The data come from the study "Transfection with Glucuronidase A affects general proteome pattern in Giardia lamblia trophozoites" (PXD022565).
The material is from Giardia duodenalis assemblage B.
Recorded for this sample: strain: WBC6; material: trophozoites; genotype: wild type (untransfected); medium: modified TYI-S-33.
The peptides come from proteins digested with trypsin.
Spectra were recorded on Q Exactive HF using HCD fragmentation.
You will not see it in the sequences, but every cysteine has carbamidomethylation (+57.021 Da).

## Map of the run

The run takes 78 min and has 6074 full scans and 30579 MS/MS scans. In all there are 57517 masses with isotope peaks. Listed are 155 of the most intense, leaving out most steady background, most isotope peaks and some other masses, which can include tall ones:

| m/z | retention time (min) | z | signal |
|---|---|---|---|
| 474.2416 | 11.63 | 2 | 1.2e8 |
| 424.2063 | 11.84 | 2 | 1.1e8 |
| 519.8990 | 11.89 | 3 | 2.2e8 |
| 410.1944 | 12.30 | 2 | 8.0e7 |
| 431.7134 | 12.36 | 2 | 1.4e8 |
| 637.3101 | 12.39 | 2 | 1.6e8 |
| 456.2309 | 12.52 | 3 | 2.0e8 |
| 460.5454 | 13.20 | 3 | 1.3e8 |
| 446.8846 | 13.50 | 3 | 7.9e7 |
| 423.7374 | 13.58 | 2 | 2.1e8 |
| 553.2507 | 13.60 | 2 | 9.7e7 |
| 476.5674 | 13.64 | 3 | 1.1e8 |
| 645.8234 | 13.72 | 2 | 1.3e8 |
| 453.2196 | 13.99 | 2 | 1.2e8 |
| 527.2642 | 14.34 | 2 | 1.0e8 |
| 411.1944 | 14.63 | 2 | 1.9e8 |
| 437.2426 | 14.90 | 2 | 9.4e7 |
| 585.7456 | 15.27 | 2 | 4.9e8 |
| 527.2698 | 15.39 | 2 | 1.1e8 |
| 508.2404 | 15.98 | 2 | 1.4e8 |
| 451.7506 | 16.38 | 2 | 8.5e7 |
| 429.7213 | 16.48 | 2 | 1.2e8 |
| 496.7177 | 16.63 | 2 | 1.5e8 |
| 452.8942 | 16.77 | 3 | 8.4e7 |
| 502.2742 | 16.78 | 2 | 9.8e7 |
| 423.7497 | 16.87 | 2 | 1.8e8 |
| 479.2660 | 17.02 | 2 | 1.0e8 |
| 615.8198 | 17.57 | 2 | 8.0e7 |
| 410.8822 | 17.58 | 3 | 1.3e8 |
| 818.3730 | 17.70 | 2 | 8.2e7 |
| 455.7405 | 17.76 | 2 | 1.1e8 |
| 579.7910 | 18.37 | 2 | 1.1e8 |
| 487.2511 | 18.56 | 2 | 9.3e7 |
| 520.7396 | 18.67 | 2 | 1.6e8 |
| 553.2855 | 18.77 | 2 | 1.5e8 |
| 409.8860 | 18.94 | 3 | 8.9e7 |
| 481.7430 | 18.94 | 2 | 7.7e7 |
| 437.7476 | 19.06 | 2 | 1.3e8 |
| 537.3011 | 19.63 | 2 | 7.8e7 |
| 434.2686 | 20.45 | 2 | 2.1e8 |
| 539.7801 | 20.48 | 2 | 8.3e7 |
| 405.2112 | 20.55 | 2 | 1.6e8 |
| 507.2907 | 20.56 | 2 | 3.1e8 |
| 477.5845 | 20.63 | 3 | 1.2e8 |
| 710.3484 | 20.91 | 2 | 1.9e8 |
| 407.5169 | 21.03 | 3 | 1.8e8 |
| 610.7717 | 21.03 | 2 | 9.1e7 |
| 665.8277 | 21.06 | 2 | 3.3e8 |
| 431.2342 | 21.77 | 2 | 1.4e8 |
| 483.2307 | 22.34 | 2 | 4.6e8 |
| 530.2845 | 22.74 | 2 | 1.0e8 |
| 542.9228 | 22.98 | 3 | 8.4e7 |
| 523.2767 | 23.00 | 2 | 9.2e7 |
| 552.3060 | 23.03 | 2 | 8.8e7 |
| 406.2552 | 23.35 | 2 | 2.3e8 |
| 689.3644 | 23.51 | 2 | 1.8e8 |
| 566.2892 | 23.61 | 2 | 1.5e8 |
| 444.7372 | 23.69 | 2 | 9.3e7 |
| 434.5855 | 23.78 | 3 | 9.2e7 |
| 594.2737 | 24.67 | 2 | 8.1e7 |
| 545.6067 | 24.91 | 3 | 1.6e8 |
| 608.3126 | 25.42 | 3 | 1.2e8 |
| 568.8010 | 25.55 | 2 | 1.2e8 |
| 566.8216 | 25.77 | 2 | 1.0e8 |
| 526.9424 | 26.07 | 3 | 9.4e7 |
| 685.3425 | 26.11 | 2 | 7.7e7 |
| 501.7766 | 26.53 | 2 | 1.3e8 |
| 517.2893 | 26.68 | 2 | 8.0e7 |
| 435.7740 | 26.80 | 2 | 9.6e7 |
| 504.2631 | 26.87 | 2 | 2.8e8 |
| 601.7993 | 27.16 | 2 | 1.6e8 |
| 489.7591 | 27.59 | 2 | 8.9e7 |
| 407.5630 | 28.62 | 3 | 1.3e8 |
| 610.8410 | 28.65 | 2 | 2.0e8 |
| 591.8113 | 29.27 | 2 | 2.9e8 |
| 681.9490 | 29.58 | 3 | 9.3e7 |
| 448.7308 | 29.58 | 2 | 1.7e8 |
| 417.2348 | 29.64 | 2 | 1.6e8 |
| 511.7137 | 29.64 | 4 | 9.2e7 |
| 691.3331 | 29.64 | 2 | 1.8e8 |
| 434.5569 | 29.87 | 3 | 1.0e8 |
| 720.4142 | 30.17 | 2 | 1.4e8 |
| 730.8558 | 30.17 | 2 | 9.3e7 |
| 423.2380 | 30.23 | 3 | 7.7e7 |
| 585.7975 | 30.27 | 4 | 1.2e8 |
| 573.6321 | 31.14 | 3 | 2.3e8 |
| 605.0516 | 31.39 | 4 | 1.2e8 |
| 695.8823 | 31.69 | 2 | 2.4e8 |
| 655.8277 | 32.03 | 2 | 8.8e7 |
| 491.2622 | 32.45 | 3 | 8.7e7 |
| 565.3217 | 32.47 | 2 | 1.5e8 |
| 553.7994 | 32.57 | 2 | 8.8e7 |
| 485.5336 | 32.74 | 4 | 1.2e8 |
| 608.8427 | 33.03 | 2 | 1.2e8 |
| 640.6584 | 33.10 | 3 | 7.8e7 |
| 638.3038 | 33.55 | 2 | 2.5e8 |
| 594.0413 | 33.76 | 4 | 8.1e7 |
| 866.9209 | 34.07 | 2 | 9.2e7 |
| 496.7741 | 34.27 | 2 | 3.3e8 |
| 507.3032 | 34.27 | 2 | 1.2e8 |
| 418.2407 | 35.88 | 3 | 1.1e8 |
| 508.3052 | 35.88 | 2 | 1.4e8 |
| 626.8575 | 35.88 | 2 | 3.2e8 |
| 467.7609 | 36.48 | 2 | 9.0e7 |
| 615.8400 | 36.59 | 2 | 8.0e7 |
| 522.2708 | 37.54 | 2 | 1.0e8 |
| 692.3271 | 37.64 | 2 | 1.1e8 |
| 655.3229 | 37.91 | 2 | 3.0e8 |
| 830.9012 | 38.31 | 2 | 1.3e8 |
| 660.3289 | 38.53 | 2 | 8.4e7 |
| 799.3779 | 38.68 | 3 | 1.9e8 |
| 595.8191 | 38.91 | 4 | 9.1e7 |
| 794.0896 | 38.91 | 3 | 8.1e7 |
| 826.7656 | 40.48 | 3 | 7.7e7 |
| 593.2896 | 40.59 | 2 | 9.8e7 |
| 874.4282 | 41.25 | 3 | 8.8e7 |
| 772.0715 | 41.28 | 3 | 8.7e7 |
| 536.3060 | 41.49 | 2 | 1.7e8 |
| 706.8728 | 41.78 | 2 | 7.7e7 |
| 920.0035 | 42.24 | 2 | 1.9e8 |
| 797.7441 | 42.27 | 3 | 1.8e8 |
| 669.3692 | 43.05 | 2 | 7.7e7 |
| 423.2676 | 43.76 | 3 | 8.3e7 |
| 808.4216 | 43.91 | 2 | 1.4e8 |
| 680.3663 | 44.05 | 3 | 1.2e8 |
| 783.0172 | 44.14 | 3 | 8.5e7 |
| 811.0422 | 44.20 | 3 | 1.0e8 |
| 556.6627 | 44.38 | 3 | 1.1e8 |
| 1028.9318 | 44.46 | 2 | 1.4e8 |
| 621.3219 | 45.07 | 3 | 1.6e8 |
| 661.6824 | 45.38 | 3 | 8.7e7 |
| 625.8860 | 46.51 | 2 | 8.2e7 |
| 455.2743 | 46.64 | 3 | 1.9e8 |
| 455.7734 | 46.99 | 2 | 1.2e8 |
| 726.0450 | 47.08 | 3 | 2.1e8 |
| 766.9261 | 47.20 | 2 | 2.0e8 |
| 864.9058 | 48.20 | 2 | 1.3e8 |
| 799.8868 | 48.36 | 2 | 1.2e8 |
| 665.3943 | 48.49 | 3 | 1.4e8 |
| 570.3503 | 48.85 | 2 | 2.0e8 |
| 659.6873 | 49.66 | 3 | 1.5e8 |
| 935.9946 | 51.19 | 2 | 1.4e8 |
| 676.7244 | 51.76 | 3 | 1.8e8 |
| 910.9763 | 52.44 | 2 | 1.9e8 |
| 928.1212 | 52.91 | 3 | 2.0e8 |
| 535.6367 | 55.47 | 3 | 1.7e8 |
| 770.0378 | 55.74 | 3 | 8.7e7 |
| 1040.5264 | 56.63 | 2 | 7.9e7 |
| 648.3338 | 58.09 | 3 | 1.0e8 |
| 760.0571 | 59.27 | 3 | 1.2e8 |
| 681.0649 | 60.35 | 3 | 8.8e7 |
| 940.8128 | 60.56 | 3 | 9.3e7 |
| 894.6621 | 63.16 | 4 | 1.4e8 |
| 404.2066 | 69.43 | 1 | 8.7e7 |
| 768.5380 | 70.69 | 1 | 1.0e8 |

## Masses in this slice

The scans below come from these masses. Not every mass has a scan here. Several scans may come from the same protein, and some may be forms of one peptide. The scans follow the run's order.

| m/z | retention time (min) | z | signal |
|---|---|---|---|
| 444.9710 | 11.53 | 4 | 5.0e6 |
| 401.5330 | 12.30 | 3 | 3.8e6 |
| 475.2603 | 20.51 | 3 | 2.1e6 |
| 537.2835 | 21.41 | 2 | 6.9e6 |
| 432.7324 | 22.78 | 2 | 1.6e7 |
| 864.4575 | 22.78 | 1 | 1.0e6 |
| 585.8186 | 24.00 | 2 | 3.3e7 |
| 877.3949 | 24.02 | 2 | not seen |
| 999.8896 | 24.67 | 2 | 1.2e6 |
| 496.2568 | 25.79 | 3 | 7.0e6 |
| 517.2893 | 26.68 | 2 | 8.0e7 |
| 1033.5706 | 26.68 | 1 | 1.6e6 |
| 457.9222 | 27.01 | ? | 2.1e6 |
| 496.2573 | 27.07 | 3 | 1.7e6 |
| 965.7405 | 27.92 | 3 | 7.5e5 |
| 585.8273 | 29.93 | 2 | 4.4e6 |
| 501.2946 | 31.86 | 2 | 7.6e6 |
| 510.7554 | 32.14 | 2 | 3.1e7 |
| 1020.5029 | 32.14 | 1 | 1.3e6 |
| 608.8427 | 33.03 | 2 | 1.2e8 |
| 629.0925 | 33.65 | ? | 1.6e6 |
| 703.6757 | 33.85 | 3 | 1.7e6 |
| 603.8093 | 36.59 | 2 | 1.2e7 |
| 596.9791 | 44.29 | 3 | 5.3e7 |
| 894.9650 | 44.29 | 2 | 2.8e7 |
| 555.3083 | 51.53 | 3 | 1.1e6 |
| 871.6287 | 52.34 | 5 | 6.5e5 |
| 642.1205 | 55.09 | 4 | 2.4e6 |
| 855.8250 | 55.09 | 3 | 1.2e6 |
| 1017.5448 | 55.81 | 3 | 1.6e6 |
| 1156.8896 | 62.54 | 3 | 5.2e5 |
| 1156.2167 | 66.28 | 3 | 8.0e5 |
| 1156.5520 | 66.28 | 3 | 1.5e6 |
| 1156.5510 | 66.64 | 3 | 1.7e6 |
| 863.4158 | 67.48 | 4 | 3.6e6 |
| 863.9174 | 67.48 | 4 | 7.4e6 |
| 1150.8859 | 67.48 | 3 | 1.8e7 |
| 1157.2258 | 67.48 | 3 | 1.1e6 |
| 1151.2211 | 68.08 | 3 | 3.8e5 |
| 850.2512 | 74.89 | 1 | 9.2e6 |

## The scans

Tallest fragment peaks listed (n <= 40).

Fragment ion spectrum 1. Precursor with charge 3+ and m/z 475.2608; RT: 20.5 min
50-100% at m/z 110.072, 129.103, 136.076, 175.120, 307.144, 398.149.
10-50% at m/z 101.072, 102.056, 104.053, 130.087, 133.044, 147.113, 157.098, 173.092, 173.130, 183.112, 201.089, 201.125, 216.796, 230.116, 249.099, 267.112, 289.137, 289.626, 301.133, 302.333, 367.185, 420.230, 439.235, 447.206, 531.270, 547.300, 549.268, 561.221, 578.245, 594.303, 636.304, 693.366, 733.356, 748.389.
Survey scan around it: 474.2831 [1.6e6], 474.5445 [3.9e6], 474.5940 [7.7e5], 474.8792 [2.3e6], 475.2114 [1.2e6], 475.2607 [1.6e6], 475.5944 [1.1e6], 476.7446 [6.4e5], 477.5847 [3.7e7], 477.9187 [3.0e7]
Interpreted peaks:
y1 +K	147.113
y1-H2O	129.103
y1-NH3	130.087
b4-H2O	439.235
a1	101.072
H immonium	110.072
Rank 1: QVTQLQNQLSHK (prob. 0.60)
Apparently also in the isolation window: MEHYQPSELCK, 3+, precursor 474.54. Ions: y2 307.144, b3 398.149, y3 420.230, y4 549.268, y5 636.304, y6 733.356

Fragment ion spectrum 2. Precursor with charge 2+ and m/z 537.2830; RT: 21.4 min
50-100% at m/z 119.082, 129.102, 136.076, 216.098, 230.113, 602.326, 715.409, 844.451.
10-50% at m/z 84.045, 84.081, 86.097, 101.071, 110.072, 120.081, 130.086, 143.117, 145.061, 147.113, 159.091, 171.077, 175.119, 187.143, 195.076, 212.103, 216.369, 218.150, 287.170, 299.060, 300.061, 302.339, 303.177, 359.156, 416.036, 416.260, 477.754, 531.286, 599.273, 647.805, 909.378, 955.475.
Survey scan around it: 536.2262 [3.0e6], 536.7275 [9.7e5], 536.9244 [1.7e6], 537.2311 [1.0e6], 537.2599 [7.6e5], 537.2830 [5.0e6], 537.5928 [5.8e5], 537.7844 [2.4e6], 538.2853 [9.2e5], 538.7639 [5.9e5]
Interpreted peaks:
y1 +R	175.119
y2 +Q	303.177
y3 +L	416.260
y4 +D	531.286
y5 +A	602.326
y6 +I	715.409
y7 +E	844.451
b2 +TQ	230.113
b3 +E	359.156
y8-NH3	955.475
y8-H2O++	477.754
b2-H2O	212.103
E-H2O immonium	84.045
L/I immonium	86.097
Q immonium	101.071
Rank 1: TQEIADLQR (prob. 0.99)

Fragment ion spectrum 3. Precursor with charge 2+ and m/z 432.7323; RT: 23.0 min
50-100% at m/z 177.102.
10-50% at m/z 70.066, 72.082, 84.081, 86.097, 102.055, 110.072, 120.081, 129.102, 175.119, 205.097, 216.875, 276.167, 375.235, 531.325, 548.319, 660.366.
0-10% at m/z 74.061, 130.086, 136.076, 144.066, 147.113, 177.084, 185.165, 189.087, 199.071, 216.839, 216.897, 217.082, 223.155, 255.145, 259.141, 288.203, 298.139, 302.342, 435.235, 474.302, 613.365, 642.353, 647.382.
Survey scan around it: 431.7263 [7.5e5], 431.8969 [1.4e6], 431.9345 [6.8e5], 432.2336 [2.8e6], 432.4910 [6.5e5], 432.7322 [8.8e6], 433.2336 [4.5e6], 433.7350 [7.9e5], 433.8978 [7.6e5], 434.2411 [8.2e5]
Interpreted peaks:
y1 +R	175.119
y2 +T	276.167
y3 +V	375.235
y4 +V	474.302
y5 +G	531.325
y6 +E	660.366
b2 +GF	205.097
y2-NH3	259.141
y6-H2O	642.353
a2	177.102
V immonium	72.082
T immonium	74.061
E immonium	102.055
F immonium	120.081
Rank 1: GFEGVVTR (prob. 0.99)

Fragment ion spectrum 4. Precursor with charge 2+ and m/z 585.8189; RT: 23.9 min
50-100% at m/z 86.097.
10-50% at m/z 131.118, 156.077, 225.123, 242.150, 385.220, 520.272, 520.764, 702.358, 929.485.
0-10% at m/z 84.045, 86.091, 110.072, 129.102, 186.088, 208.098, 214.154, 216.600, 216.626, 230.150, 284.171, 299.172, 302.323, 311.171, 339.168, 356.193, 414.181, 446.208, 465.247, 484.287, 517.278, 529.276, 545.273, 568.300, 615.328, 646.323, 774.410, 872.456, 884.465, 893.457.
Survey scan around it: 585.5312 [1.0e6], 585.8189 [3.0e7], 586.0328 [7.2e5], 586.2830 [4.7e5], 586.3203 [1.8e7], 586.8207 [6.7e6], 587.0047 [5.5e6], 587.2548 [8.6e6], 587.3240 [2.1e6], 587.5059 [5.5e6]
Interpreted peaks:
y1 +H	156.077
y2 +K	284.171
y3 +T	385.220
y4 +V	484.287
y5 +M	615.328
y6 +S	702.358
y9 +GGL	929.485
y9++	465.247
y10++ +Q	529.276
b2 +IQ	242.150
b3 +G	299.172
b4 +G	356.193
y10-H2O++	520.272
y10-NH3++	520.764
b2-NH3	225.123
b4-NH3	339.168
a2	214.154
internal-QG	186.088
internal-TK	230.150
Q-NH3 immonium	84.045
L/I immonium	86.097
H immonium	110.072
Rank 1: IQGGLSMVTKH (prob. 0.99)
Source protein: Beta-giardin (QR46_3382, A0A132NR71)

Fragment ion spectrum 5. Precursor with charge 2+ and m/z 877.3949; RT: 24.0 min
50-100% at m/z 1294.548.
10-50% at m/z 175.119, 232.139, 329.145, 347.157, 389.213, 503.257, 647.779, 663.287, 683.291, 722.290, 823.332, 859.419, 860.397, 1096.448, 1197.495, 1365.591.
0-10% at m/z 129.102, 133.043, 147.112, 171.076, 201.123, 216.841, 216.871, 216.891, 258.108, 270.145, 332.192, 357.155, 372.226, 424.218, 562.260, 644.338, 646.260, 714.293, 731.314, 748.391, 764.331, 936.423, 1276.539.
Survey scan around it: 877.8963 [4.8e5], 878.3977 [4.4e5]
Interpreted peaks:
y1 +R	175.119
y2 +G	232.139
y5 +TND	562.260
y6 +C	722.290
y7 +T	823.332
y8 +L	936.423
y9 +C	1096.448
y10 +T	1197.495
y11 +P	1294.548
y11++	647.779
y12 +A	1365.591
y12++	683.291
b2 +IS	201.123
y11-H2O	1276.539
b3-H2O	270.145
internal-SSTA	347.157
C(cam) immonium	133.043
Rank 1: ISSTAPTCLTCTNDGR (prob. 0.99)

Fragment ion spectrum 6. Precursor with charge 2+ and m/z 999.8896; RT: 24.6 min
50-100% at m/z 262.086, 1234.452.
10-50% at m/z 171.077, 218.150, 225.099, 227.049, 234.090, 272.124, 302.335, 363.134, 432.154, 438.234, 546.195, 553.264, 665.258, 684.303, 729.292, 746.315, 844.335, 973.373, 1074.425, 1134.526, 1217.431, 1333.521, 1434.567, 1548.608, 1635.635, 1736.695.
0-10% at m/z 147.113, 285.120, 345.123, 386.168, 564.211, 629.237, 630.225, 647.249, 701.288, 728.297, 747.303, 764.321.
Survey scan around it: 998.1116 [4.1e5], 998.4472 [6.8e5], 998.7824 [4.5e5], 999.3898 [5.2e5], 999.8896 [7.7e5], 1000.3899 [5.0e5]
Interpreted peaks:
y1 +K	147.113
y2 +A	218.150
y4 +GY	438.234
y5 +D	553.264
y6 +M	684.303
y7 +C	844.335
y8 +E	973.373
y9 +T	1074.425
y10 +C	1234.452
y11 +V	1333.521
y12 +T	1434.567
y13 +N	1548.608
y14 +S	1635.635
y15 +T	1736.695
b2 +TC	262.086
b3 +T	363.134
b5 +SN	564.211
b6 +T	665.258
b7 +V	764.321
y10-NH3	1217.431
b3-H2O	345.123
b4-H2O	432.154
b5-H2O	546.195
b6-H2O	647.249
b7-H2O	746.315
b7-NH3	747.303
a2	234.090
Rank 1: TCTSNTVCTECMDGYAK at M+1 (prob. 0.99)

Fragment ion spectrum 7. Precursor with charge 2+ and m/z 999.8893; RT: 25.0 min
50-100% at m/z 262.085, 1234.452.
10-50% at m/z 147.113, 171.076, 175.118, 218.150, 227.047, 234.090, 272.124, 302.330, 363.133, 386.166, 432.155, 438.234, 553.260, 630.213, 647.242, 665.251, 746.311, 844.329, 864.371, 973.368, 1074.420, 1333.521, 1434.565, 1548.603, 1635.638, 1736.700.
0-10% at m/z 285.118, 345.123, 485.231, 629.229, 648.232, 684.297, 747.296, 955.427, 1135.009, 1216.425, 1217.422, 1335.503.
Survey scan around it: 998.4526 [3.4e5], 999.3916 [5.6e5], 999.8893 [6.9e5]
Interpreted peaks:
y1 +K	147.113
y2 +A	218.150
y4 +GY	438.234
y5 +D	553.260
y6 +M	684.297
y7 +C	844.329
y8 +E	973.368
y9 +T	1074.420
y10 +C	1234.452
y11 +V	1333.521
y12 +T	1434.565
y13 +N	1548.603
y14 +S	1635.638
y15 +T	1736.700
b2 +TC	262.085
b3 +T	363.133
b6 +SNT	665.251
y10-H2O	1216.425
y10-NH3	1217.422
b3-H2O	345.123
b4-H2O	432.155
b6-H2O	647.242
b6-NH3	648.232
b7-H2O	746.311
b7-NH3	747.296
a2	234.090
Rank 1: TCTSNTVCTECMDGYAK at M+1 (prob. 0.99)

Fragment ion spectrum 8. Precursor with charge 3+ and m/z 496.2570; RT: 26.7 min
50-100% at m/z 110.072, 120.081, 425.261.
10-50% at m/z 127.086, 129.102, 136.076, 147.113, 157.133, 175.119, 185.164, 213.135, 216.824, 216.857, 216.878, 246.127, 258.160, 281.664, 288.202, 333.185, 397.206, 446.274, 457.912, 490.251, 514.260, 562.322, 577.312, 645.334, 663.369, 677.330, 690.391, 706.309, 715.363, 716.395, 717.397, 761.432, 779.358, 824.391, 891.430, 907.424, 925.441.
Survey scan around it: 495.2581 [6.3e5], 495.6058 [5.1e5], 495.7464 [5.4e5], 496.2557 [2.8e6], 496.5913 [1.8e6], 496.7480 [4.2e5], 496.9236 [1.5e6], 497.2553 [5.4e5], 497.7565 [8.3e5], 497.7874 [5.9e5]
Interpreted peaks:
y1 +R	175.119
y2 +I	288.202
y3 +H	425.261
y3++	213.135
y4 +H	562.322
y4++	281.664
y5 +T	663.369
y10+++	457.912
b4	514.260
b5 +Y	677.330
b6 +F	824.391
b7 +T	925.441
y6-NH3++	397.206
b7-H2O	907.424
p-H2O+++	490.251
H immonium	110.072
F immonium	120.081
Y immonium	136.076
Rank 1: DRIEYFTHHIR (prob. 0.99)

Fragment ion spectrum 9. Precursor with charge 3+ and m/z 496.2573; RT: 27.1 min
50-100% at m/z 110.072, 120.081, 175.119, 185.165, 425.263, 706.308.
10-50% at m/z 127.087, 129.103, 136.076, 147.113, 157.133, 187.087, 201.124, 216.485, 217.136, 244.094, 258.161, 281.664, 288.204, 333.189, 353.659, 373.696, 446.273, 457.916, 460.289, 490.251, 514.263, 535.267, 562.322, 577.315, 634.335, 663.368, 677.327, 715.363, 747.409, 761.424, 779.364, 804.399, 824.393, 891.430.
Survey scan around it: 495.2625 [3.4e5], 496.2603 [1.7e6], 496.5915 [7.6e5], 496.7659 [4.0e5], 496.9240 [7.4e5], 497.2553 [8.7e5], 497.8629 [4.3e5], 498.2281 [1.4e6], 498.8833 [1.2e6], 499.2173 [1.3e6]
Same precursor as scan 8 and at about the same time. Recurring here: that scan's b6, y1, y2, y3, y4, y4++, y5 and y10+++.
Interpreted peaks:
y1 +R	175.119
y2 +I	288.204
y3 +H	425.263
y4 +H	562.322
y4++	281.664
y5 +T	663.368
y10+++	457.916
b4	514.263
b5 +Y	677.327
b6 +F	824.393
p-H2O+++	490.251
H immonium	110.072
F immonium	120.081
Y immonium	136.076
Rank 1: DRIEYFTHHIR (prob. 0.99)

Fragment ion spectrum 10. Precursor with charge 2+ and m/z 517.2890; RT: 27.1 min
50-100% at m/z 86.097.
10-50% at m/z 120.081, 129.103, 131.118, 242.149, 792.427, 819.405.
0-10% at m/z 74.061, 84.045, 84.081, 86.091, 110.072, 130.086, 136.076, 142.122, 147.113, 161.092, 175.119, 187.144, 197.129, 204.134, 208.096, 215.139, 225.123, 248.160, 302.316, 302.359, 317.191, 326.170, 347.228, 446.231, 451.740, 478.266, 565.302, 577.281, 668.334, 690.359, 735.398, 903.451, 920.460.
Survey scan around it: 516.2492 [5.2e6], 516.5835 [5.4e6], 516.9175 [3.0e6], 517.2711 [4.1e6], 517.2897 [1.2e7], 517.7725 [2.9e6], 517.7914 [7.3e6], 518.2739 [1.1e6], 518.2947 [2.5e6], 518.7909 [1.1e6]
Against scan 4, the neutral mass is about 137.06 Da lighter. Recurring here: that scan's b2. Moved by the same mass: scan 4's y2 to 147.113 (y1 here), y3 to 248.160 (y2 here), y4 to 347.228 (y3 here), y5 to 478.266 (y4 here), y6 to 565.302 (y5 here).
Interpreted peaks:
y1 +K	147.113
y2 +T	248.160
y3 +V	347.228
y4 +M	478.266
y5 +S	565.302
y7 +GL	735.398
y8 +G	792.427
b2 +IQ	242.149
y1-H2O	129.103
y1-NH3	130.086
y9-NH3	903.451
y9-H2O++	451.740
b2-NH3	225.123
T immonium	74.061
Q-NH3 immonium	84.045
K-NH3 immonium	84.081
L/I immonium	86.097
Rank 1: IQGGLSMVTK (prob. 0.99)
Source protein: Beta-giardin (QR46_3382, A0A132NR71)
Apparently also in the isolation window: LTELMEAAR, 2+, precursor 517.27. Ions: y1 175.119, b2 215.139, y3 317.191, y4 446.231, y6 690.359, y7 819.405

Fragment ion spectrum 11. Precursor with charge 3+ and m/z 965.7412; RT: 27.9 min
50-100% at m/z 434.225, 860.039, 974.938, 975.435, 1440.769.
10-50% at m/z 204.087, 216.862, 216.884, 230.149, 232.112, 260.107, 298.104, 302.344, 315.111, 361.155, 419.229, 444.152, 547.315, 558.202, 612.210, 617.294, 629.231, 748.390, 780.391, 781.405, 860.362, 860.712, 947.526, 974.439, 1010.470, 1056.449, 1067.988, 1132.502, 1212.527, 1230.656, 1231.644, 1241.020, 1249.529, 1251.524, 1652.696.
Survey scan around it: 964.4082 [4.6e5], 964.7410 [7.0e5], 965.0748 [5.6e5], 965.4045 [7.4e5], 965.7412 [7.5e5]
Interpreted peaks:
y6	780.391
y10	1249.529
y16++	974.439
b3-H2O	298.104
b6-H2O	612.210
y16++ iso1	974.938
y16++ iso2	975.435
Rank 1: EADPGCEDAPTVCLQGHCDMVCSKR at M+3 (prob. 0.60)

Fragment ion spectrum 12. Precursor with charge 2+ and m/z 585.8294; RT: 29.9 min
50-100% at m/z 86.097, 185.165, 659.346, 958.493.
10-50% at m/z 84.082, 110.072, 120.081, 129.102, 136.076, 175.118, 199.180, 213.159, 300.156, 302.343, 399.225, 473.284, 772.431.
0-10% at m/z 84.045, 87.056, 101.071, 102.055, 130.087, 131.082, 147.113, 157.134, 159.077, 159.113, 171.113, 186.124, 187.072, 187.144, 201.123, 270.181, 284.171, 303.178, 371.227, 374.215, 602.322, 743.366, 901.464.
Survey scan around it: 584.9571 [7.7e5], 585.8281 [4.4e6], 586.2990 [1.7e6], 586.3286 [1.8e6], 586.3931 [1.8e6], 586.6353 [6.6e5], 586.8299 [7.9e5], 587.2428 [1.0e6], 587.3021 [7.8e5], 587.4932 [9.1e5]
Interpreted peaks:
y1 +R	175.118
y3 +AG	303.178
y4 +A	374.215
y5 +V	473.284
y6 +E	602.322
y7 +G	659.346
y8 +I	772.431
y10 +GE	958.493
b2 +VI	213.159
b3 +G	270.181
b4 +E	399.225
a2	185.165
a4	371.227
internal-GE-CO	159.077
internal-IG	171.113
internal-GE	187.072
internal-IGE	300.156
E-H2O immonium	84.045
L/I immonium	86.097
E immonium	102.055
Rank 1: VIGEIGEVAAGR (prob. 0.99)

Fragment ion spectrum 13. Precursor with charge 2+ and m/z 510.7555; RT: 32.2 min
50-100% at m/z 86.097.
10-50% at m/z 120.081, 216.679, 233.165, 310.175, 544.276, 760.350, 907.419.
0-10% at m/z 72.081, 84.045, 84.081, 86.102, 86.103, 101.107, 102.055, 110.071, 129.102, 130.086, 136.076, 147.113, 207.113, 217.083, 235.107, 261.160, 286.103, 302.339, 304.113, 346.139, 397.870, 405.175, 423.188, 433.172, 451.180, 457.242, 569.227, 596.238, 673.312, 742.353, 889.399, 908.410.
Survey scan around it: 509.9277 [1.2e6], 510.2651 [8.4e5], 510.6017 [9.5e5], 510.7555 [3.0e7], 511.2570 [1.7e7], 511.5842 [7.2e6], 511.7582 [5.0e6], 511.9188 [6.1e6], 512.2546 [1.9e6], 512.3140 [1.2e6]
Interpreted peaks:
y1 +K	147.113
y2 +Y	310.175
y3 +F	457.242
y4 +S	544.276
y5 +E	673.312
y6 +S	760.350
y7 +F	907.419
b2 +IF	261.160
y1-H2O	129.102
y1-NH3	130.086
a2	233.165
internal-FS-CO	207.113
internal-SE	217.083
internal-FS	235.107
internal-SES-H2O	286.103
internal-SES	304.113
internal-FSES	451.180
E-H2O immonium	84.045
K-NH3 immonium	84.081
L/I immonium	86.097
K immonium	101.107
E immonium	102.055
F immonium	120.081
Y immonium	136.076
Rank 1: IFSESFYK (prob. 0.99)

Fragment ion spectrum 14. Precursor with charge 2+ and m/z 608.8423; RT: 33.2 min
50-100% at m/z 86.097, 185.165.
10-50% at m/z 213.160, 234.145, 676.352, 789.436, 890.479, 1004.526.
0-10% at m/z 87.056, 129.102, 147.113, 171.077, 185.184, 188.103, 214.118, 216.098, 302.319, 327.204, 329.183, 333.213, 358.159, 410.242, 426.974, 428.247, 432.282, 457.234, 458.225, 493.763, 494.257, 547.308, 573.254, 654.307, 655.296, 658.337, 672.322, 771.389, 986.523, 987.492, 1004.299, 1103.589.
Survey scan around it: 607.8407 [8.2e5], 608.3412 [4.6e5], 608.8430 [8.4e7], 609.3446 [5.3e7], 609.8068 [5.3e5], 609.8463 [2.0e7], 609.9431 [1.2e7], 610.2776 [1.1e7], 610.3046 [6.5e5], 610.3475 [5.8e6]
Interpreted peaks:
y1 +K	147.113
y2 +S	234.145
y3 +V	333.213
y4 +V	432.282
y5 +D	547.308
y6 +E	676.352
y7 +L	789.436
y8 +T	890.479
y9 +N	1004.526
y10 +V	1103.589
b2 +IV	213.160
b3 +N	327.204
b4 +T	428.247
y1-H2O	129.102
y6-H2O	658.337
y9-H2O	986.523
y9-NH3	987.492
y9-H2O++	493.763
y9-NH3++	494.257
b4-H2O	410.242
a2	185.165
internal-NT-CO	188.103
internal-VN	214.118
internal-NT	216.098
internal-NTL	329.183
internal-LED	358.159
internal-NTLE	458.225
L/I immonium	86.097
N immonium	87.056
Rank 1: IVNTLEDVVSK (prob. 0.99)
Source protein: Beta-giardin (QR46_3382, A0A132NR71)

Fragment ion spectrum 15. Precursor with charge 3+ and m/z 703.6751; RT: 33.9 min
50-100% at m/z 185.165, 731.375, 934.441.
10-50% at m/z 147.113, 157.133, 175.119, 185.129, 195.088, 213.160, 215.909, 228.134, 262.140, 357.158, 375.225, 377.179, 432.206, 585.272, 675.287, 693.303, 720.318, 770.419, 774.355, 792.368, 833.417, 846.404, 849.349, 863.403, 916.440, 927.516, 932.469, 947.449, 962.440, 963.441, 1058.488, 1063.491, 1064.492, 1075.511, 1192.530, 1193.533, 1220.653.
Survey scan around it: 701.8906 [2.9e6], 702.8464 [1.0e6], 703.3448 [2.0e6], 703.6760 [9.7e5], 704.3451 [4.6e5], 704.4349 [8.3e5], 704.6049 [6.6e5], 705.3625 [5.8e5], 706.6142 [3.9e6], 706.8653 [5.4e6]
Interpreted peaks:
y1 +K	147.113
y2 +D	262.140
y3 +I	375.225
y6 +PCV	731.375
y7 +D	846.404
y8 +T	947.449
y9 +Q	1075.511
b2 +GH	195.088
b6	693.303
b7 +V	792.368
b8 +A	863.403
b8++	432.206
b9 +A	934.441
y9-NH3	1058.488
b6-H2O	675.287
b7-H2O	774.355
b9-H2O	916.440
internal-VI-CO	185.165
internal-VI	213.160
internal-VQ	228.134
internal-PCV	357.158
internal-PCVID	585.272
Rank 1: GHYAYTVAAVQTDPCVIDK at M+1 (prob. 0.99)

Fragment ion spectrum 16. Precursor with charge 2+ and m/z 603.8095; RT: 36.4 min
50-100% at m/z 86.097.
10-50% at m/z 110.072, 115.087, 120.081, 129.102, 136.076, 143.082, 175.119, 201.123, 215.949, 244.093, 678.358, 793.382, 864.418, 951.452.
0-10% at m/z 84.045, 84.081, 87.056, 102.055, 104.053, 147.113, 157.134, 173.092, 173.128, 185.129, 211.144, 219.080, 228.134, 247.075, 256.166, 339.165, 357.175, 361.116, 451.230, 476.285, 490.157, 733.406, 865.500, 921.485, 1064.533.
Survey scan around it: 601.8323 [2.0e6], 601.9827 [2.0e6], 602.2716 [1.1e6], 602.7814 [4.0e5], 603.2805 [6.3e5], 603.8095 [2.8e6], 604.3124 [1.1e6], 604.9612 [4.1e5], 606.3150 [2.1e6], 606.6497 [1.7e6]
Interpreted peaks:
y1 +R	175.119
y3 +FE	451.230
y5 +NL	678.358
y6 +D	793.382
y7 +A	864.418
y8 +S	951.452
y9 +L	1064.533
b2 +AA	143.082
b3 +L	256.166
a2	115.087
internal-AL-CO	157.134
internal-LS-CO	173.128
internal-AL	185.129
internal-LS	201.123
internal-NL	228.134
E-H2O immonium	84.045
L/I immonium	86.097
N immonium	87.056
E immonium	102.055
F immonium	120.081
Rank 1: AALSADNLFER (prob. 0.99)

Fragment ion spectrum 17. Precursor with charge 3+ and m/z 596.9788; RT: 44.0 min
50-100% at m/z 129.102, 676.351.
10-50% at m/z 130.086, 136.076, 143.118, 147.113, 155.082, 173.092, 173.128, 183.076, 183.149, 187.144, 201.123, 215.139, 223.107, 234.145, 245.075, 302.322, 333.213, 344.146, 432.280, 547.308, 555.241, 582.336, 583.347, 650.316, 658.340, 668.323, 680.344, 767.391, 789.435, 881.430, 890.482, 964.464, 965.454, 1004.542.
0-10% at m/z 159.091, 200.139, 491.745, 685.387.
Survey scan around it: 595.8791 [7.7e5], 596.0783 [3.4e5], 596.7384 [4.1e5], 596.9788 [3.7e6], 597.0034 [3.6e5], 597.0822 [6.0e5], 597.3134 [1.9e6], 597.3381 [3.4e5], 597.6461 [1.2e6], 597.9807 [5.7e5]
Compared with scan 14, this peptide measures about 572.24 Da heavier. Shared peaks include scan 14's y1, y2, y3, y4, y5, y6, y7 and y8.
Interpreted peaks:
y1 +K	147.113
y2 +S	234.145
y3 +V	333.213
y4 +V	432.280
y5 +D	547.308
y6 +E	676.351
y7 +L	789.435
y8 +T	890.482
y1-H2O	129.102
y1-NH3	130.086
y6-H2O	658.340
b2-H2O	183.076
b5-H2O	555.241
b6-H2O	668.323
b7-H2O	767.391
b8-H2O	881.430
b9-H2O++	491.745
a2	173.092
internal-TL-CO	187.144
internal-TL	215.139
internal-ED	245.075
internal-EDV	344.146
Rank 1: EAEDKIVNTLEDVVSK (prob. 0.99)
Source protein: Beta-giardin (QR46_3382, A0A132NR71)

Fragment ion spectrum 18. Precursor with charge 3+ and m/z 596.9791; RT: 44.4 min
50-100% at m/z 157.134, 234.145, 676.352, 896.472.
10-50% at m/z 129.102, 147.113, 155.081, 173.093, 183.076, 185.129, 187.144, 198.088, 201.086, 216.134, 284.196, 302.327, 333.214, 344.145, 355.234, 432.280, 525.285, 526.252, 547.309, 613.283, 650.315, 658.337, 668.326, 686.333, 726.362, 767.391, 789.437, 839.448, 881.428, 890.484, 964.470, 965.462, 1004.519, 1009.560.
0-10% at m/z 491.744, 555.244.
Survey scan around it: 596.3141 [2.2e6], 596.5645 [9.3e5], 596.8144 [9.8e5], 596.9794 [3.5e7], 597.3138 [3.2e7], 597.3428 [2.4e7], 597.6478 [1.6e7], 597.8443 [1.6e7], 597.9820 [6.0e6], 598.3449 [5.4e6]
The same precursor as scan 17 and at about the same time. Shared peaks include scan 17's y1, y2, y3, y4, y5, y6, y7 and y8.
Interpreted peaks:
y1 +K	147.113
y2 +S	234.145
y3 +V	333.214
y4 +V	432.280
y5 +D	547.309
y6 +E	676.352
y7 +L	789.437
y8 +T	890.484
y9 +N	1004.519
b2 +EA	201.086
b6	686.333
y1-H2O	129.102
y2-H2O	216.134
y6-H2O	658.337
b2-H2O	183.076
b5-H2O	555.244
b6-H2O	668.326
b7-H2O	767.391
b8-H2O	881.428
b9-H2O++	491.744
a2	173.093
internal-EDV	344.145
Rank 1: EAEDKIVNTLEDVVSK (prob. 0.99)
Source protein: Beta-giardin (QR46_3382, A0A132NR71)
Apparently also in the isolation window: ALLGLISSYEK, 2+, precursor 597.34. Ions: b2 185.129, b4 355.234, y4 526.252, y5 613.283, y7 839.448, y8 896.472, y9 1009.560

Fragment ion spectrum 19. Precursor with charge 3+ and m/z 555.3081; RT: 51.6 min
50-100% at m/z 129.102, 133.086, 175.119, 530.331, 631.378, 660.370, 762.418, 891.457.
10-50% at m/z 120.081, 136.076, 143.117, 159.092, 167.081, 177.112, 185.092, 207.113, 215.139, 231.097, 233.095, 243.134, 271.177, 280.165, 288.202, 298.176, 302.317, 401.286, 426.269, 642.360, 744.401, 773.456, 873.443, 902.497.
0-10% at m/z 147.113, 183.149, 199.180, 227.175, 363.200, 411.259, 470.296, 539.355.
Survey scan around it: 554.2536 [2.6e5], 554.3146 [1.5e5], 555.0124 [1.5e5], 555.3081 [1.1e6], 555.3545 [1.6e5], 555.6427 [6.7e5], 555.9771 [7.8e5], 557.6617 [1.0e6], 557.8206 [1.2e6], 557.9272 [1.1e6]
Interpreted peaks:
y1 +R	175.119
y2 +L	288.202
y3 +I	401.286
y4 +E	530.331
y5 +T	631.378
y6 +M	762.418
y7 +E	891.457
b3 +SFK	363.200
b6 +PSI	660.370
b7 +L	773.456
b8 +E	902.497
y2-NH3	271.177
y6-H2O	744.401
y7-H2O	873.443
b6-H2O	642.360
a2	207.113
internal-PS-H2O	167.081
internal-PS	185.092
internal-IL-CO	199.180
internal-LE-CO	215.139
internal-IL	227.175
internal-TE	231.097
internal-MT	233.095
internal-LE	243.134
internal-PSI-H2O	280.165
internal-PSI	298.176
internal-PSIL	411.259
internal-KPSI	426.269
F immonium	120.081
Rank 1: SFKPSILEMTEILR (prob. 0.99)
Source protein: Protein tyrosine phosphatase (QR46_4378, A0A132NNI6)

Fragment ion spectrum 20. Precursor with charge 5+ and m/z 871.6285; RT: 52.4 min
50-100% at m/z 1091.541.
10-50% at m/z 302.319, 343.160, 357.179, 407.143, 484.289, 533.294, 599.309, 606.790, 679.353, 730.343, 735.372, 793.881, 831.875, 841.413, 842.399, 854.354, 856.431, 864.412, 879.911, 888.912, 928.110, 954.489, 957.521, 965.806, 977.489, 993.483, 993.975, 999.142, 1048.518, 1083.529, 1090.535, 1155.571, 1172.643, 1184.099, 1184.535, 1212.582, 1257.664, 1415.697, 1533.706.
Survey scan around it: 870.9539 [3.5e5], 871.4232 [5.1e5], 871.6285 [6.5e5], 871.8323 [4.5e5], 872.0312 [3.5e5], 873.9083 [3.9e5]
Interpreted peaks:
y11++	679.353
y13++ +ND	793.881
y15++ +GD	879.911
y18++ +GAV	993.483
y20++ +PV	1091.541
y21++ +K	1155.571
y22++ +G	1184.099
y26+++	928.110
y27+++ +I	965.806
b5	484.289
b6 +D	599.309
b8 +QN	841.413
b9 +L	954.489
b10 +E	1083.529
b11 +E	1212.582
b11++	606.790
b18++	993.975
y14-H2O++	842.399
internal-IND	343.160
internal-IDQ	357.179
Rank 1: NKGAIDQNLEEFVINDADGKPVGAVGDNDAFVLYNFRGDR at M+1 (prob. 0.80) / NKGAIDQNLEEFVIN(deam)DADGKPVGAVGDNDAFVLYNFRGDR (prob. 0.10)
Either deamidation, or the instrument picked a heavier isotope.

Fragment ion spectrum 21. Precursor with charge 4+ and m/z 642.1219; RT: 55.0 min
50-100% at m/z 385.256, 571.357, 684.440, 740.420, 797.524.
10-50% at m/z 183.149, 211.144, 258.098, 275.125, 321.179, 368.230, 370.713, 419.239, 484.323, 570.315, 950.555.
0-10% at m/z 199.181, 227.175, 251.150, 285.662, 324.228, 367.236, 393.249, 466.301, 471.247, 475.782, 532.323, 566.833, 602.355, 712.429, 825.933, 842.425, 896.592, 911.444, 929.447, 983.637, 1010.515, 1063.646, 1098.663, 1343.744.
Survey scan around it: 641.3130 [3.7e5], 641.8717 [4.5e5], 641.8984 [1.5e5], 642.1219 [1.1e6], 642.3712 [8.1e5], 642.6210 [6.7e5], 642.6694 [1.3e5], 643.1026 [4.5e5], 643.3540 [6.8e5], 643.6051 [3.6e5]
Interpreted peaks:
y3 +PLR	385.256
y4 +V	484.323
y5 +S	571.357
y6 +L	684.440
y7 +L	797.524
y8 +V	896.592
y13	1343.744
b2 +HH	275.125
b4 +PV	471.247
b5 +V	570.315
b5++	285.662
b6++ +A	321.179
b7 +V	740.420
b7++	370.713
b8++ +P	419.239
b9 +L	950.555
b9++	475.782
b10 +L	1063.646
b10++	532.323
y3-NH3	368.230
b11-H2O++	566.833
b12-H2O++	602.355
b17-H2O++	825.933
a7	712.429
internal-PL-CO	183.149
internal-LL-CO	199.181
internal-PL	211.144
internal-LL	227.175
internal-PLL	324.228
internal-PVVA	367.236
internal-PVVAV	466.301
Rank 1: HHPVVAVPLLSASSADSVLLSVPLR at M+1 (prob. 0.99)

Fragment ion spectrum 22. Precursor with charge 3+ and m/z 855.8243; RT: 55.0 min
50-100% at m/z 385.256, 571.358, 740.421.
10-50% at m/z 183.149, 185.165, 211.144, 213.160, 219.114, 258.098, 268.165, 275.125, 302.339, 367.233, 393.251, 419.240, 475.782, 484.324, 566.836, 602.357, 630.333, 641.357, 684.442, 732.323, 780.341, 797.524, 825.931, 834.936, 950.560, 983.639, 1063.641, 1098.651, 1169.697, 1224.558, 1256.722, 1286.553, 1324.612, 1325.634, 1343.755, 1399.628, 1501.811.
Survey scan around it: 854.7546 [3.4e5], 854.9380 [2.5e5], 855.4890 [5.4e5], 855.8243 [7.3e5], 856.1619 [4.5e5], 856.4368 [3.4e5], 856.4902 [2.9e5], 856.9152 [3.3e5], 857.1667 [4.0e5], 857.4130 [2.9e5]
Interpreted peaks:
y3 +PLR	385.256
y4 +V	484.324
y5 +S	571.358
y6 +L	684.442
y7 +L	797.524
y10 +DSV	1098.651
y11 +A	1169.697
y12 +S	1256.722
y13 +S	1343.755
y15 +SA	1501.811
b2 +HH	275.125
b6	641.357
b7 +V	740.421
b8++ +P	419.240
b9 +L	950.560
b9++	475.782
b10 +L	1063.641
b17++	834.936
b11-H2O++	566.836
b12-H2O++	602.357
b17-H2O++	825.931
internal-PL-CO	183.149
internal-VL-CO	185.165
internal-PL	211.144
internal-VL	213.160
internal-AVP	268.165
internal-PVVA	367.233
Rank 1: HHPVVAVPLLSASSADSVLLSVPLR at M+1 (prob. 0.99)

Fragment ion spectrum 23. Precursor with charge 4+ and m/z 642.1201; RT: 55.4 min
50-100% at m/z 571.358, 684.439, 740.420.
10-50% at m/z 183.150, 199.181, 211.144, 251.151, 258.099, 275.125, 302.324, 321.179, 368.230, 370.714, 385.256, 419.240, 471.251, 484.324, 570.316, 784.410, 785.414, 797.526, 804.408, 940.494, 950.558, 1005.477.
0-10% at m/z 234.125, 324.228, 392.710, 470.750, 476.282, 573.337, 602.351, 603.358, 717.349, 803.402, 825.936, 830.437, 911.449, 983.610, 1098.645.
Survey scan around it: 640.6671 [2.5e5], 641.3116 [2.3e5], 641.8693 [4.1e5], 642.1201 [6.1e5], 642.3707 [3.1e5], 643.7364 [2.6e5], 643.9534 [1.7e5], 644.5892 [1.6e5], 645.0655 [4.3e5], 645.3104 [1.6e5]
Interpreted peaks:
y3 +PLR	385.256
y4 +V	484.324
y5 +S	571.358
y6 +L	684.439
y7 +L	797.526
y10 +DSV	1098.645
y23++++	573.337
b2 +HH	275.125
b4 +PV	471.251
b5 +V	570.316
b6++ +A	321.179
b7 +V	740.420
b7++	370.714
b8++ +P	419.240
b9 +L	950.558
y3-NH3	368.230
b12-H2O++	602.351
b17-H2O++	825.936
internal-PL-CO	183.150
internal-PL	211.144
internal-PLL	324.228
Rank 1: HHPVVAVPLLSASSADSVLLSVPLR at M+1 (prob. 0.99)

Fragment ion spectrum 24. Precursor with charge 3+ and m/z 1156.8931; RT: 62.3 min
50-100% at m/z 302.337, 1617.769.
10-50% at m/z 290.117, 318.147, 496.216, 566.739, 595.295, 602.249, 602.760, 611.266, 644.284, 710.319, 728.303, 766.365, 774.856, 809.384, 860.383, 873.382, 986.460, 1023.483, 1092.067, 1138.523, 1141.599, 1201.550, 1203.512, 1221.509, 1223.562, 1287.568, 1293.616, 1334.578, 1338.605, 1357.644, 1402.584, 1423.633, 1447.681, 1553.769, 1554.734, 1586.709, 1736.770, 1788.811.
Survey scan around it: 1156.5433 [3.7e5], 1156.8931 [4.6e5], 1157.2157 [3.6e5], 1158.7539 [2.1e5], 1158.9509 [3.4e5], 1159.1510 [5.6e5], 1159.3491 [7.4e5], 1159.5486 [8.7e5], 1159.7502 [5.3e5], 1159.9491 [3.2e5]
Interpreted peaks:
y4	496.216
y5 +V	595.295
y6 +D	710.319
y7 +Y	873.382
y8 +L	986.460
y10 +NT	1201.550
y12 +GV	1357.644
y14 +PY	1617.769
y14++	809.384
b11	1221.509
b11++	611.266
b12 +L	1334.578
b13 +L	1447.681
b14++ +T	774.856
b16 +MG	1736.770
y14-CH4SO	1553.769
b10-H2O++	566.739
b11-H2O	1203.512
b11-H2O++	602.249
b11-NH3++	602.760
b14-NH3++	766.365
b16-NH3++	860.383
internal-TMG	290.117
Rank 1: LSHYFNDDASALLTMGLPYGVNTLYDVMM(ox)AK at M+2 (prob. 0.50) / LSHYFNDDASALLTMGLPYGVNTLYDVM(ox)MAK at M+2 (prob. 0.40)
These differ only in where the modification sits.

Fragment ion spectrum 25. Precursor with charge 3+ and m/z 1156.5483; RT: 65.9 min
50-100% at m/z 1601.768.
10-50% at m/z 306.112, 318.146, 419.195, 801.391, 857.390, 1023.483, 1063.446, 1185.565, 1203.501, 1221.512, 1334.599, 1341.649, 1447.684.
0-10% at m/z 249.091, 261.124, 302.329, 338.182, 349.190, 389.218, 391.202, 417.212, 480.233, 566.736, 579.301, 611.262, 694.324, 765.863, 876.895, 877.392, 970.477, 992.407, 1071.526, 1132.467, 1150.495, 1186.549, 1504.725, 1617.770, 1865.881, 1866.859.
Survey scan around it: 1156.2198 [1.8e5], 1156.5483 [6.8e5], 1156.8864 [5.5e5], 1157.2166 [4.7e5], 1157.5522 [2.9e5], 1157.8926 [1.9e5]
Interpreted peaks:
y3 +MAK	349.190
y4 +M	480.233
y5 +V	579.301
y6 +D	694.324
y7 +Y	857.390
y8 +L	970.477
y9 +T	1071.526
y10 +N	1185.565
y12 +GV	1341.649
y13 +Y	1504.725
y14 +P	1601.768
y14++	801.391
b3 +LSH	338.182
b7	877.392
b8 +D	992.407
b9 +A	1063.446
b10 +S	1150.495
b11 +A	1221.512
b11++	611.262
b12 +L	1334.599
b13 +L	1447.684
b16++ +TM(ox)G	876.895
b17 +L	1865.881
b10-H2O	1132.467
b10-H2O++	566.736
b11-H2O	1203.501
b14-H2O++	765.863
internal-TM(ox)	249.091
internal-PY	261.124
internal-TM(ox)G	306.112
internal-M(ox)GL	318.146
internal-PYGV	417.212
internal-LTM(ox)G	419.195
Rank 1: LSHYFNDDASALLTM(ox)GLPYGVNTLYDVMMAK at M+1 (prob. 0.99)

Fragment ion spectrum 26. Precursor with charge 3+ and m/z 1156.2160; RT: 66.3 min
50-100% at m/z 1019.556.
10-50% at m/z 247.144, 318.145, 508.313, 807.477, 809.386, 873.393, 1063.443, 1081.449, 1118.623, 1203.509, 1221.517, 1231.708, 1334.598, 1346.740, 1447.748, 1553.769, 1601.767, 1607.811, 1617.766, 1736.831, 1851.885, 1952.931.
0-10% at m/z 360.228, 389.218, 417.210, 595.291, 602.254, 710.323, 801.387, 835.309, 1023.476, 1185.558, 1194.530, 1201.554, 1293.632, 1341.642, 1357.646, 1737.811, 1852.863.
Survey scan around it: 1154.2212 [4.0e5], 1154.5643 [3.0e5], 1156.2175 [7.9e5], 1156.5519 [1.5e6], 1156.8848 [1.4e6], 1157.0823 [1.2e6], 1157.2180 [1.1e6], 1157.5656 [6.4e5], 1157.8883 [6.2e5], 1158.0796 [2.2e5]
Interpreted peaks:
y5	595.291
y6 +D	710.323
y7 +Y	873.393
y10 +NTL	1201.554
y12 +GV	1357.646
y14 +PY	1617.766
y14++	809.386
b9	1063.443
b11 +SA	1221.517
b12 +L	1334.598
y14-CH4SO	1553.769
b11-H2O	1203.509
b11-H2O++	602.254
internal-PYG	318.145
internal-PYGV	417.210
Rank 1: LSHYFNDDASALLTMGLPYGVNTLYDVMM(ox)AK (prob. 0.45) / LSHYFNDDASALLTMGLPYGVNTLYDVM(ox)MAK (prob. 0.45)
These differ only in where the modification sits.
Apparently also in the isolation window: VFITDECTDIVPDWLTFLK, 2+, precursor 1156.58. Ions: b2 247.144, b3 360.228, y4 508.313, y6 807.477, y8 1019.556, b9 1081.449, y9 1118.623, b10 1194.530, y10 1231.708, y11 1346.740, y13 1607.811, y15 1851.885, y16 1952.931

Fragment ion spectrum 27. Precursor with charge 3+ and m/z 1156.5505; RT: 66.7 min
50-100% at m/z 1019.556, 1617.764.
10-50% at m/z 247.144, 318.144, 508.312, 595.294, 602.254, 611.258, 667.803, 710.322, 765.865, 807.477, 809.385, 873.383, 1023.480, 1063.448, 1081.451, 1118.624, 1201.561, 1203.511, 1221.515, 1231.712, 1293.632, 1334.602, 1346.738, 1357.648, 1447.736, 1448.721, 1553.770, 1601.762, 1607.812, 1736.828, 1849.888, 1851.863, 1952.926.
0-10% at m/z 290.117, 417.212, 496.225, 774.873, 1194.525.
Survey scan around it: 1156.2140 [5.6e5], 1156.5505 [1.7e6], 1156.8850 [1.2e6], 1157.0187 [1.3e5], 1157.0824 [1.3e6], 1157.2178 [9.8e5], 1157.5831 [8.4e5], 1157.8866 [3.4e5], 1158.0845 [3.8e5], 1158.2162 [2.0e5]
Interpreted peaks:
y4	496.225
y5 +V	595.294
y6 +D	710.322
y7 +Y	873.383
y10 +NTL	1201.561
y12 +GV	1357.648
y14 +PY	1617.764
y14++	809.385
b9	1063.448
b11 +SA	1221.515
b11++	611.258
b12 +L	1334.602
b12++	667.803
b14++ +LT	774.873
b17 +MGL	1849.888
y14-CH4SO	1553.770
b11-H2O	1203.511
b11-H2O++	602.254
b14-H2O++	765.865
internal-TMG	290.117
internal-PYG	318.144
internal-PYGV	417.212
Rank 1: LSHYFNDDASALLTMGLPYGVNTLYDVMM(ox)AK at M+1 (prob. 0.50) / LSHYFNDDASALLTMGLPYGVNTLYDVM(ox)MAK at M+1 (prob. 0.40)
These differ only in where the modification sits.

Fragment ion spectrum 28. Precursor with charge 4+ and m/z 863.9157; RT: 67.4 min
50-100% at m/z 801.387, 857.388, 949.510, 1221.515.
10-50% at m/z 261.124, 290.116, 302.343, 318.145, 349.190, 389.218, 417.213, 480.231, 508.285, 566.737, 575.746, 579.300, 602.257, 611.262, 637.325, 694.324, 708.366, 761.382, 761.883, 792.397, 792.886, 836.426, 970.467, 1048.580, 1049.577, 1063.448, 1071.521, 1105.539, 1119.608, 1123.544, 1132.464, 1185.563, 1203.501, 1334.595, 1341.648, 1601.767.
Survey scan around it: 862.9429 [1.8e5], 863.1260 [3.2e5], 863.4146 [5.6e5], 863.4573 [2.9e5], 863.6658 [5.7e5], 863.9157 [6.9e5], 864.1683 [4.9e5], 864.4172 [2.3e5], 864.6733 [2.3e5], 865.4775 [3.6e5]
Interpreted peaks:
y3 +MAK	349.190
y4 +M	480.231
y5 +V	579.300
y6 +D	694.324
y7 +Y	857.388
y8 +L	970.467
y9 +T	1071.521
y10 +N	1185.563
y12 +GV	1341.648
y14 +PY	1601.767
y14++	801.387
b9	1063.448
b10++ +S	575.746
b11 +A	1221.515
b11++	611.262
b12 +L	1334.595
b10-H2O	1132.464
b10-H2O++	566.737
b11-H2O	1203.501
b11-H2O++	602.257
internal-PY	261.124
internal-TMG	290.116
internal-PYG	318.145
internal-PYGV	417.213
Rank 1: LSHYFNDDASALLTMGLPYGVNTLYDVMMAK at M+2 (prob. 0.90)

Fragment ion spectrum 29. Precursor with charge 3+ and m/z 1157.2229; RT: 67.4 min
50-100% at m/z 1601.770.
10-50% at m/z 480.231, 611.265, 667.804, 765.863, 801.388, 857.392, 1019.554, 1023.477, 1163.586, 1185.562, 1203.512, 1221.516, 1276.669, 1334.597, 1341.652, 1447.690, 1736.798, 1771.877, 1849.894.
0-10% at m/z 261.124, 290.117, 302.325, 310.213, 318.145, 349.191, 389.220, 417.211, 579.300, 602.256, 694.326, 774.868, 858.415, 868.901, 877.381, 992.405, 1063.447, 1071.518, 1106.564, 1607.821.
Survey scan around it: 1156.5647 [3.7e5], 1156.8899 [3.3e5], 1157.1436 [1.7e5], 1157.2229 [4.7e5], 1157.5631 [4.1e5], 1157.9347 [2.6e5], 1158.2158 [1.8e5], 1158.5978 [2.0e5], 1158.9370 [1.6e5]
Interpreted peaks:
y3 +MAK	349.191
y4 +M	480.231
y5 +V	579.300
y6 +D	694.326
y7 +Y	857.392
y9 +TL	1071.518
y10 +N	1185.562
y12 +GV	1341.652
y14 +PY	1601.770
y14++	801.388
y16 +GL	1771.877
b7	877.381
b8 +D	992.405
b9 +A	1063.447
b11 +SA	1221.516
b11++	611.265
b12 +L	1334.597
b12++	667.804
b13 +L	1447.690
b14++ +T	774.868
b11-H2O	1203.512
b11-H2O++	602.256
b14-H2O++	765.863
internal-PY	261.124
internal-PYG	318.145
internal-PYGV	417.211
Rank 1: LSHYFNDDASALLTM(ox)GLPYGVNTLYDVMMAK at M+3 (prob. 0.99)

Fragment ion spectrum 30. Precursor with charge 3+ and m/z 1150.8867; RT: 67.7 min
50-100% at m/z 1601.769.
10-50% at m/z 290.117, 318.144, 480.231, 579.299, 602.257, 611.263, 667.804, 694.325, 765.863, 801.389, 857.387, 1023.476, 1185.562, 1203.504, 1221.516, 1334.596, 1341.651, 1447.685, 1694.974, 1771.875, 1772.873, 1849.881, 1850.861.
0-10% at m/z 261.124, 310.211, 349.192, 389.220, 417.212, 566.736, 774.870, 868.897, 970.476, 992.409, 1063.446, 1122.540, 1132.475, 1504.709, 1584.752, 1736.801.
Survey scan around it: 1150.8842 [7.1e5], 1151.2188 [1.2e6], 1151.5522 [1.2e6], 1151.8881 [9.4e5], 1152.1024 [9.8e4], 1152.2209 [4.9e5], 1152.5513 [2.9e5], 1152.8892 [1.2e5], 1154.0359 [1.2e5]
Interpreted peaks:
y3 +MAK	349.192
y4 +M	480.231
y5 +V	579.299
y6 +D	694.325
y7 +Y	857.387
y8 +L	970.476
y10 +NT	1185.562
y12 +GV	1341.651
y13 +Y	1504.709
y14 +P	1601.769
y14++	801.389
y16 +GL	1771.875
b8	992.409
b9 +A	1063.446
b11 +SA	1221.516
b11++	611.263
b12 +L	1334.596
b12++	667.804
b13 +L	1447.685
b14++ +T	774.870
b16 +MG	1736.801
b16++	868.897
b17 +L	1849.881
y14-NH3	1584.752
b10-H2O	1132.475
b10-H2O++	566.736
b11-H2O	1203.504
b11-H2O++	602.257
b14-H2O++	765.863
internal-PY	261.124
internal-TMG	290.117
internal-PYG	318.144
internal-PYGV	417.212
y16 iso1	1772.873
Rank 1: LSHYFNDDASALLTMGLPYGVNTLYDVMMAK (prob. 0.99)

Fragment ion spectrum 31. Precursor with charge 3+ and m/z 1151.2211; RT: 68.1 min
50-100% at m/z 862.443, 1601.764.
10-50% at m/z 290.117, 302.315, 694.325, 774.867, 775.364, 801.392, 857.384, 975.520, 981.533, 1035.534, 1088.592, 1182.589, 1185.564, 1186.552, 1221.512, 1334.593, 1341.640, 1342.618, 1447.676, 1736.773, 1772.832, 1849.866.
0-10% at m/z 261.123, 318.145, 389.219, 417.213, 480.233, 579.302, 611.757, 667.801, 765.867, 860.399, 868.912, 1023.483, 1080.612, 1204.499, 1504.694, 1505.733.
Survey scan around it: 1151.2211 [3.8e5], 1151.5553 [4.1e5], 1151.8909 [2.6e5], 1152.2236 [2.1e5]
Interpreted peaks:
y4	480.233
y5 +V	579.302
y6 +D	694.325
y7 +Y	857.384
y10 +NTL	1185.564
y12 +GV	1341.640
y13 +Y	1504.694
y14 +P	1601.764
y14++	801.392
b11	1221.512
b12 +L	1334.593
b12++	667.801
b13 +L	1447.676
b14++ +T	774.867
b16 +MG	1736.773
b16++	868.912
b17 +L	1849.866
b11-NH3	1204.499
b14-H2O++	765.867
b16-NH3++	860.399
internal-PY	261.123
internal-TMG	290.117
internal-PYG	318.145
internal-PYGV	417.213
b14++ iso1	775.364
Rank 1: LSHYFNDDASALLTMGLPYGVNTLYDVMMAK at M+1 (prob. 0.90)

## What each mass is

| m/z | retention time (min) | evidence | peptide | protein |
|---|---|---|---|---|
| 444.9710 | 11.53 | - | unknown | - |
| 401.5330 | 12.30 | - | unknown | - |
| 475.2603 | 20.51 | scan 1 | QVTQLQNQLSHK (uncertain) | - |
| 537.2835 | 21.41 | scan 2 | TQEIADLQR | - |
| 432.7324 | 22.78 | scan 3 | GFEGVVTR | - |
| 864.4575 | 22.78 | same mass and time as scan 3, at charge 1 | GFEGVVTR | - |
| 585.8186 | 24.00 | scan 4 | IQGGLSMVTKH | Beta-giardin (A0A132NR71) |
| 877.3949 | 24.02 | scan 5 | ISSTAPTCLTCTNDGR | - |
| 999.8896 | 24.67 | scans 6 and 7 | TCTSNTVCTECMDGYAK at M+1 | - |
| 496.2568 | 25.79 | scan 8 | DRIEYFTHHIR | - |
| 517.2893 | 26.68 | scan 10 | IQGGLSMVTK | Beta-giardin (A0A132NR71) |
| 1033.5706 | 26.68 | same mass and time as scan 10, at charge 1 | IQGGLSMVTK | Beta-giardin (A0A132NR71) |
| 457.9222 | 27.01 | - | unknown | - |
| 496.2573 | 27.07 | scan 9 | DRIEYFTHHIR | - |
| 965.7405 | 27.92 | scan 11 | EADPGCEDAPTVCLQGHCDMVCSKR at M+3 (uncertain) | - |
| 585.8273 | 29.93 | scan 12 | VIGEIGEVAAGR | - |
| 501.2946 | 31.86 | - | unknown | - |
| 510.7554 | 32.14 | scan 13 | IFSESFYK | - |
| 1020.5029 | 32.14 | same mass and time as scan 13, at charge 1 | IFSESFYK | - |
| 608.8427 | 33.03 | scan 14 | IVNTLEDVVSK | Beta-giardin (A0A132NR71) |
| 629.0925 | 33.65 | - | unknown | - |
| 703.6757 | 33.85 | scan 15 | GHYAYTVAAVQTDPCVIDK at M+1 | - |
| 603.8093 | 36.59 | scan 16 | AALSADNLFER | - |
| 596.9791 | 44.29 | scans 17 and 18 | EAEDKIVNTLEDVVSK | Beta-giardin (A0A132NR71) |
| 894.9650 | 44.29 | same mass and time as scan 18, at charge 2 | EAEDKIVNTLEDVVSK | Beta-giardin (A0A132NR71) |
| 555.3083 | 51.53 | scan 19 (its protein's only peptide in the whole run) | SFKPSILEMTEILR | Protein tyrosine phosphatase (A0A132NNI6) (rests on one peptide) |
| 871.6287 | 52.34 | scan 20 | NKGAIDQNLEEFVINDADGKPVGAVGDNDAFVLYNFRGDR at M+1 (uncertain) | - |
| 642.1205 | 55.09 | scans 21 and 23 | HHPVVAVPLLSASSADSVLLSVPLR at M+1 | - |
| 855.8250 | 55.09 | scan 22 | HHPVVAVPLLSASSADSVLLSVPLR at M+1 | - |
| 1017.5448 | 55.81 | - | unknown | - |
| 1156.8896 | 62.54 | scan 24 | LSHYFNDDASALLTMGLPYGVNTLYDVMM(ox)AK at M+2 (site uncertain) | - |
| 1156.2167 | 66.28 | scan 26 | LSHYFNDDASALLTMGLPYGVNTLYDVMM(ox)AK (site uncertain) | - |
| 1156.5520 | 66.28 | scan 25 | LSHYFNDDASALLTM(ox)GLPYGVNTLYDVMMAK at M+1 | - |
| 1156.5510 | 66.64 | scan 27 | LSHYFNDDASALLTMGLPYGVNTLYDVMM(ox)AK at M+1 (site uncertain) | - |
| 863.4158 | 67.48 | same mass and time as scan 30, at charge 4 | LSHYFNDDASALLTMGLPYGVNTLYDVMMAK | - |
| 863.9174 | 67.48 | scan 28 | LSHYFNDDASALLTMGLPYGVNTLYDVMMAK at M+2 | - |
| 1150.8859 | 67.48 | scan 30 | LSHYFNDDASALLTMGLPYGVNTLYDVMMAK | - |
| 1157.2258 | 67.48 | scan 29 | LSHYFNDDASALLTM(ox)GLPYGVNTLYDVMMAK at M+3 | - |
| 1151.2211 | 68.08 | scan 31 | LSHYFNDDASALLTMGLPYGVNTLYDVMMAK at M+1 | - |
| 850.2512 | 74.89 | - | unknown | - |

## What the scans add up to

- Scans 4, 10, 14, 17 and 18: 4 peptides of Beta-giardin (QR46_3382, A0A132NR71). These scans cover residues 256-282 of its 282 residues.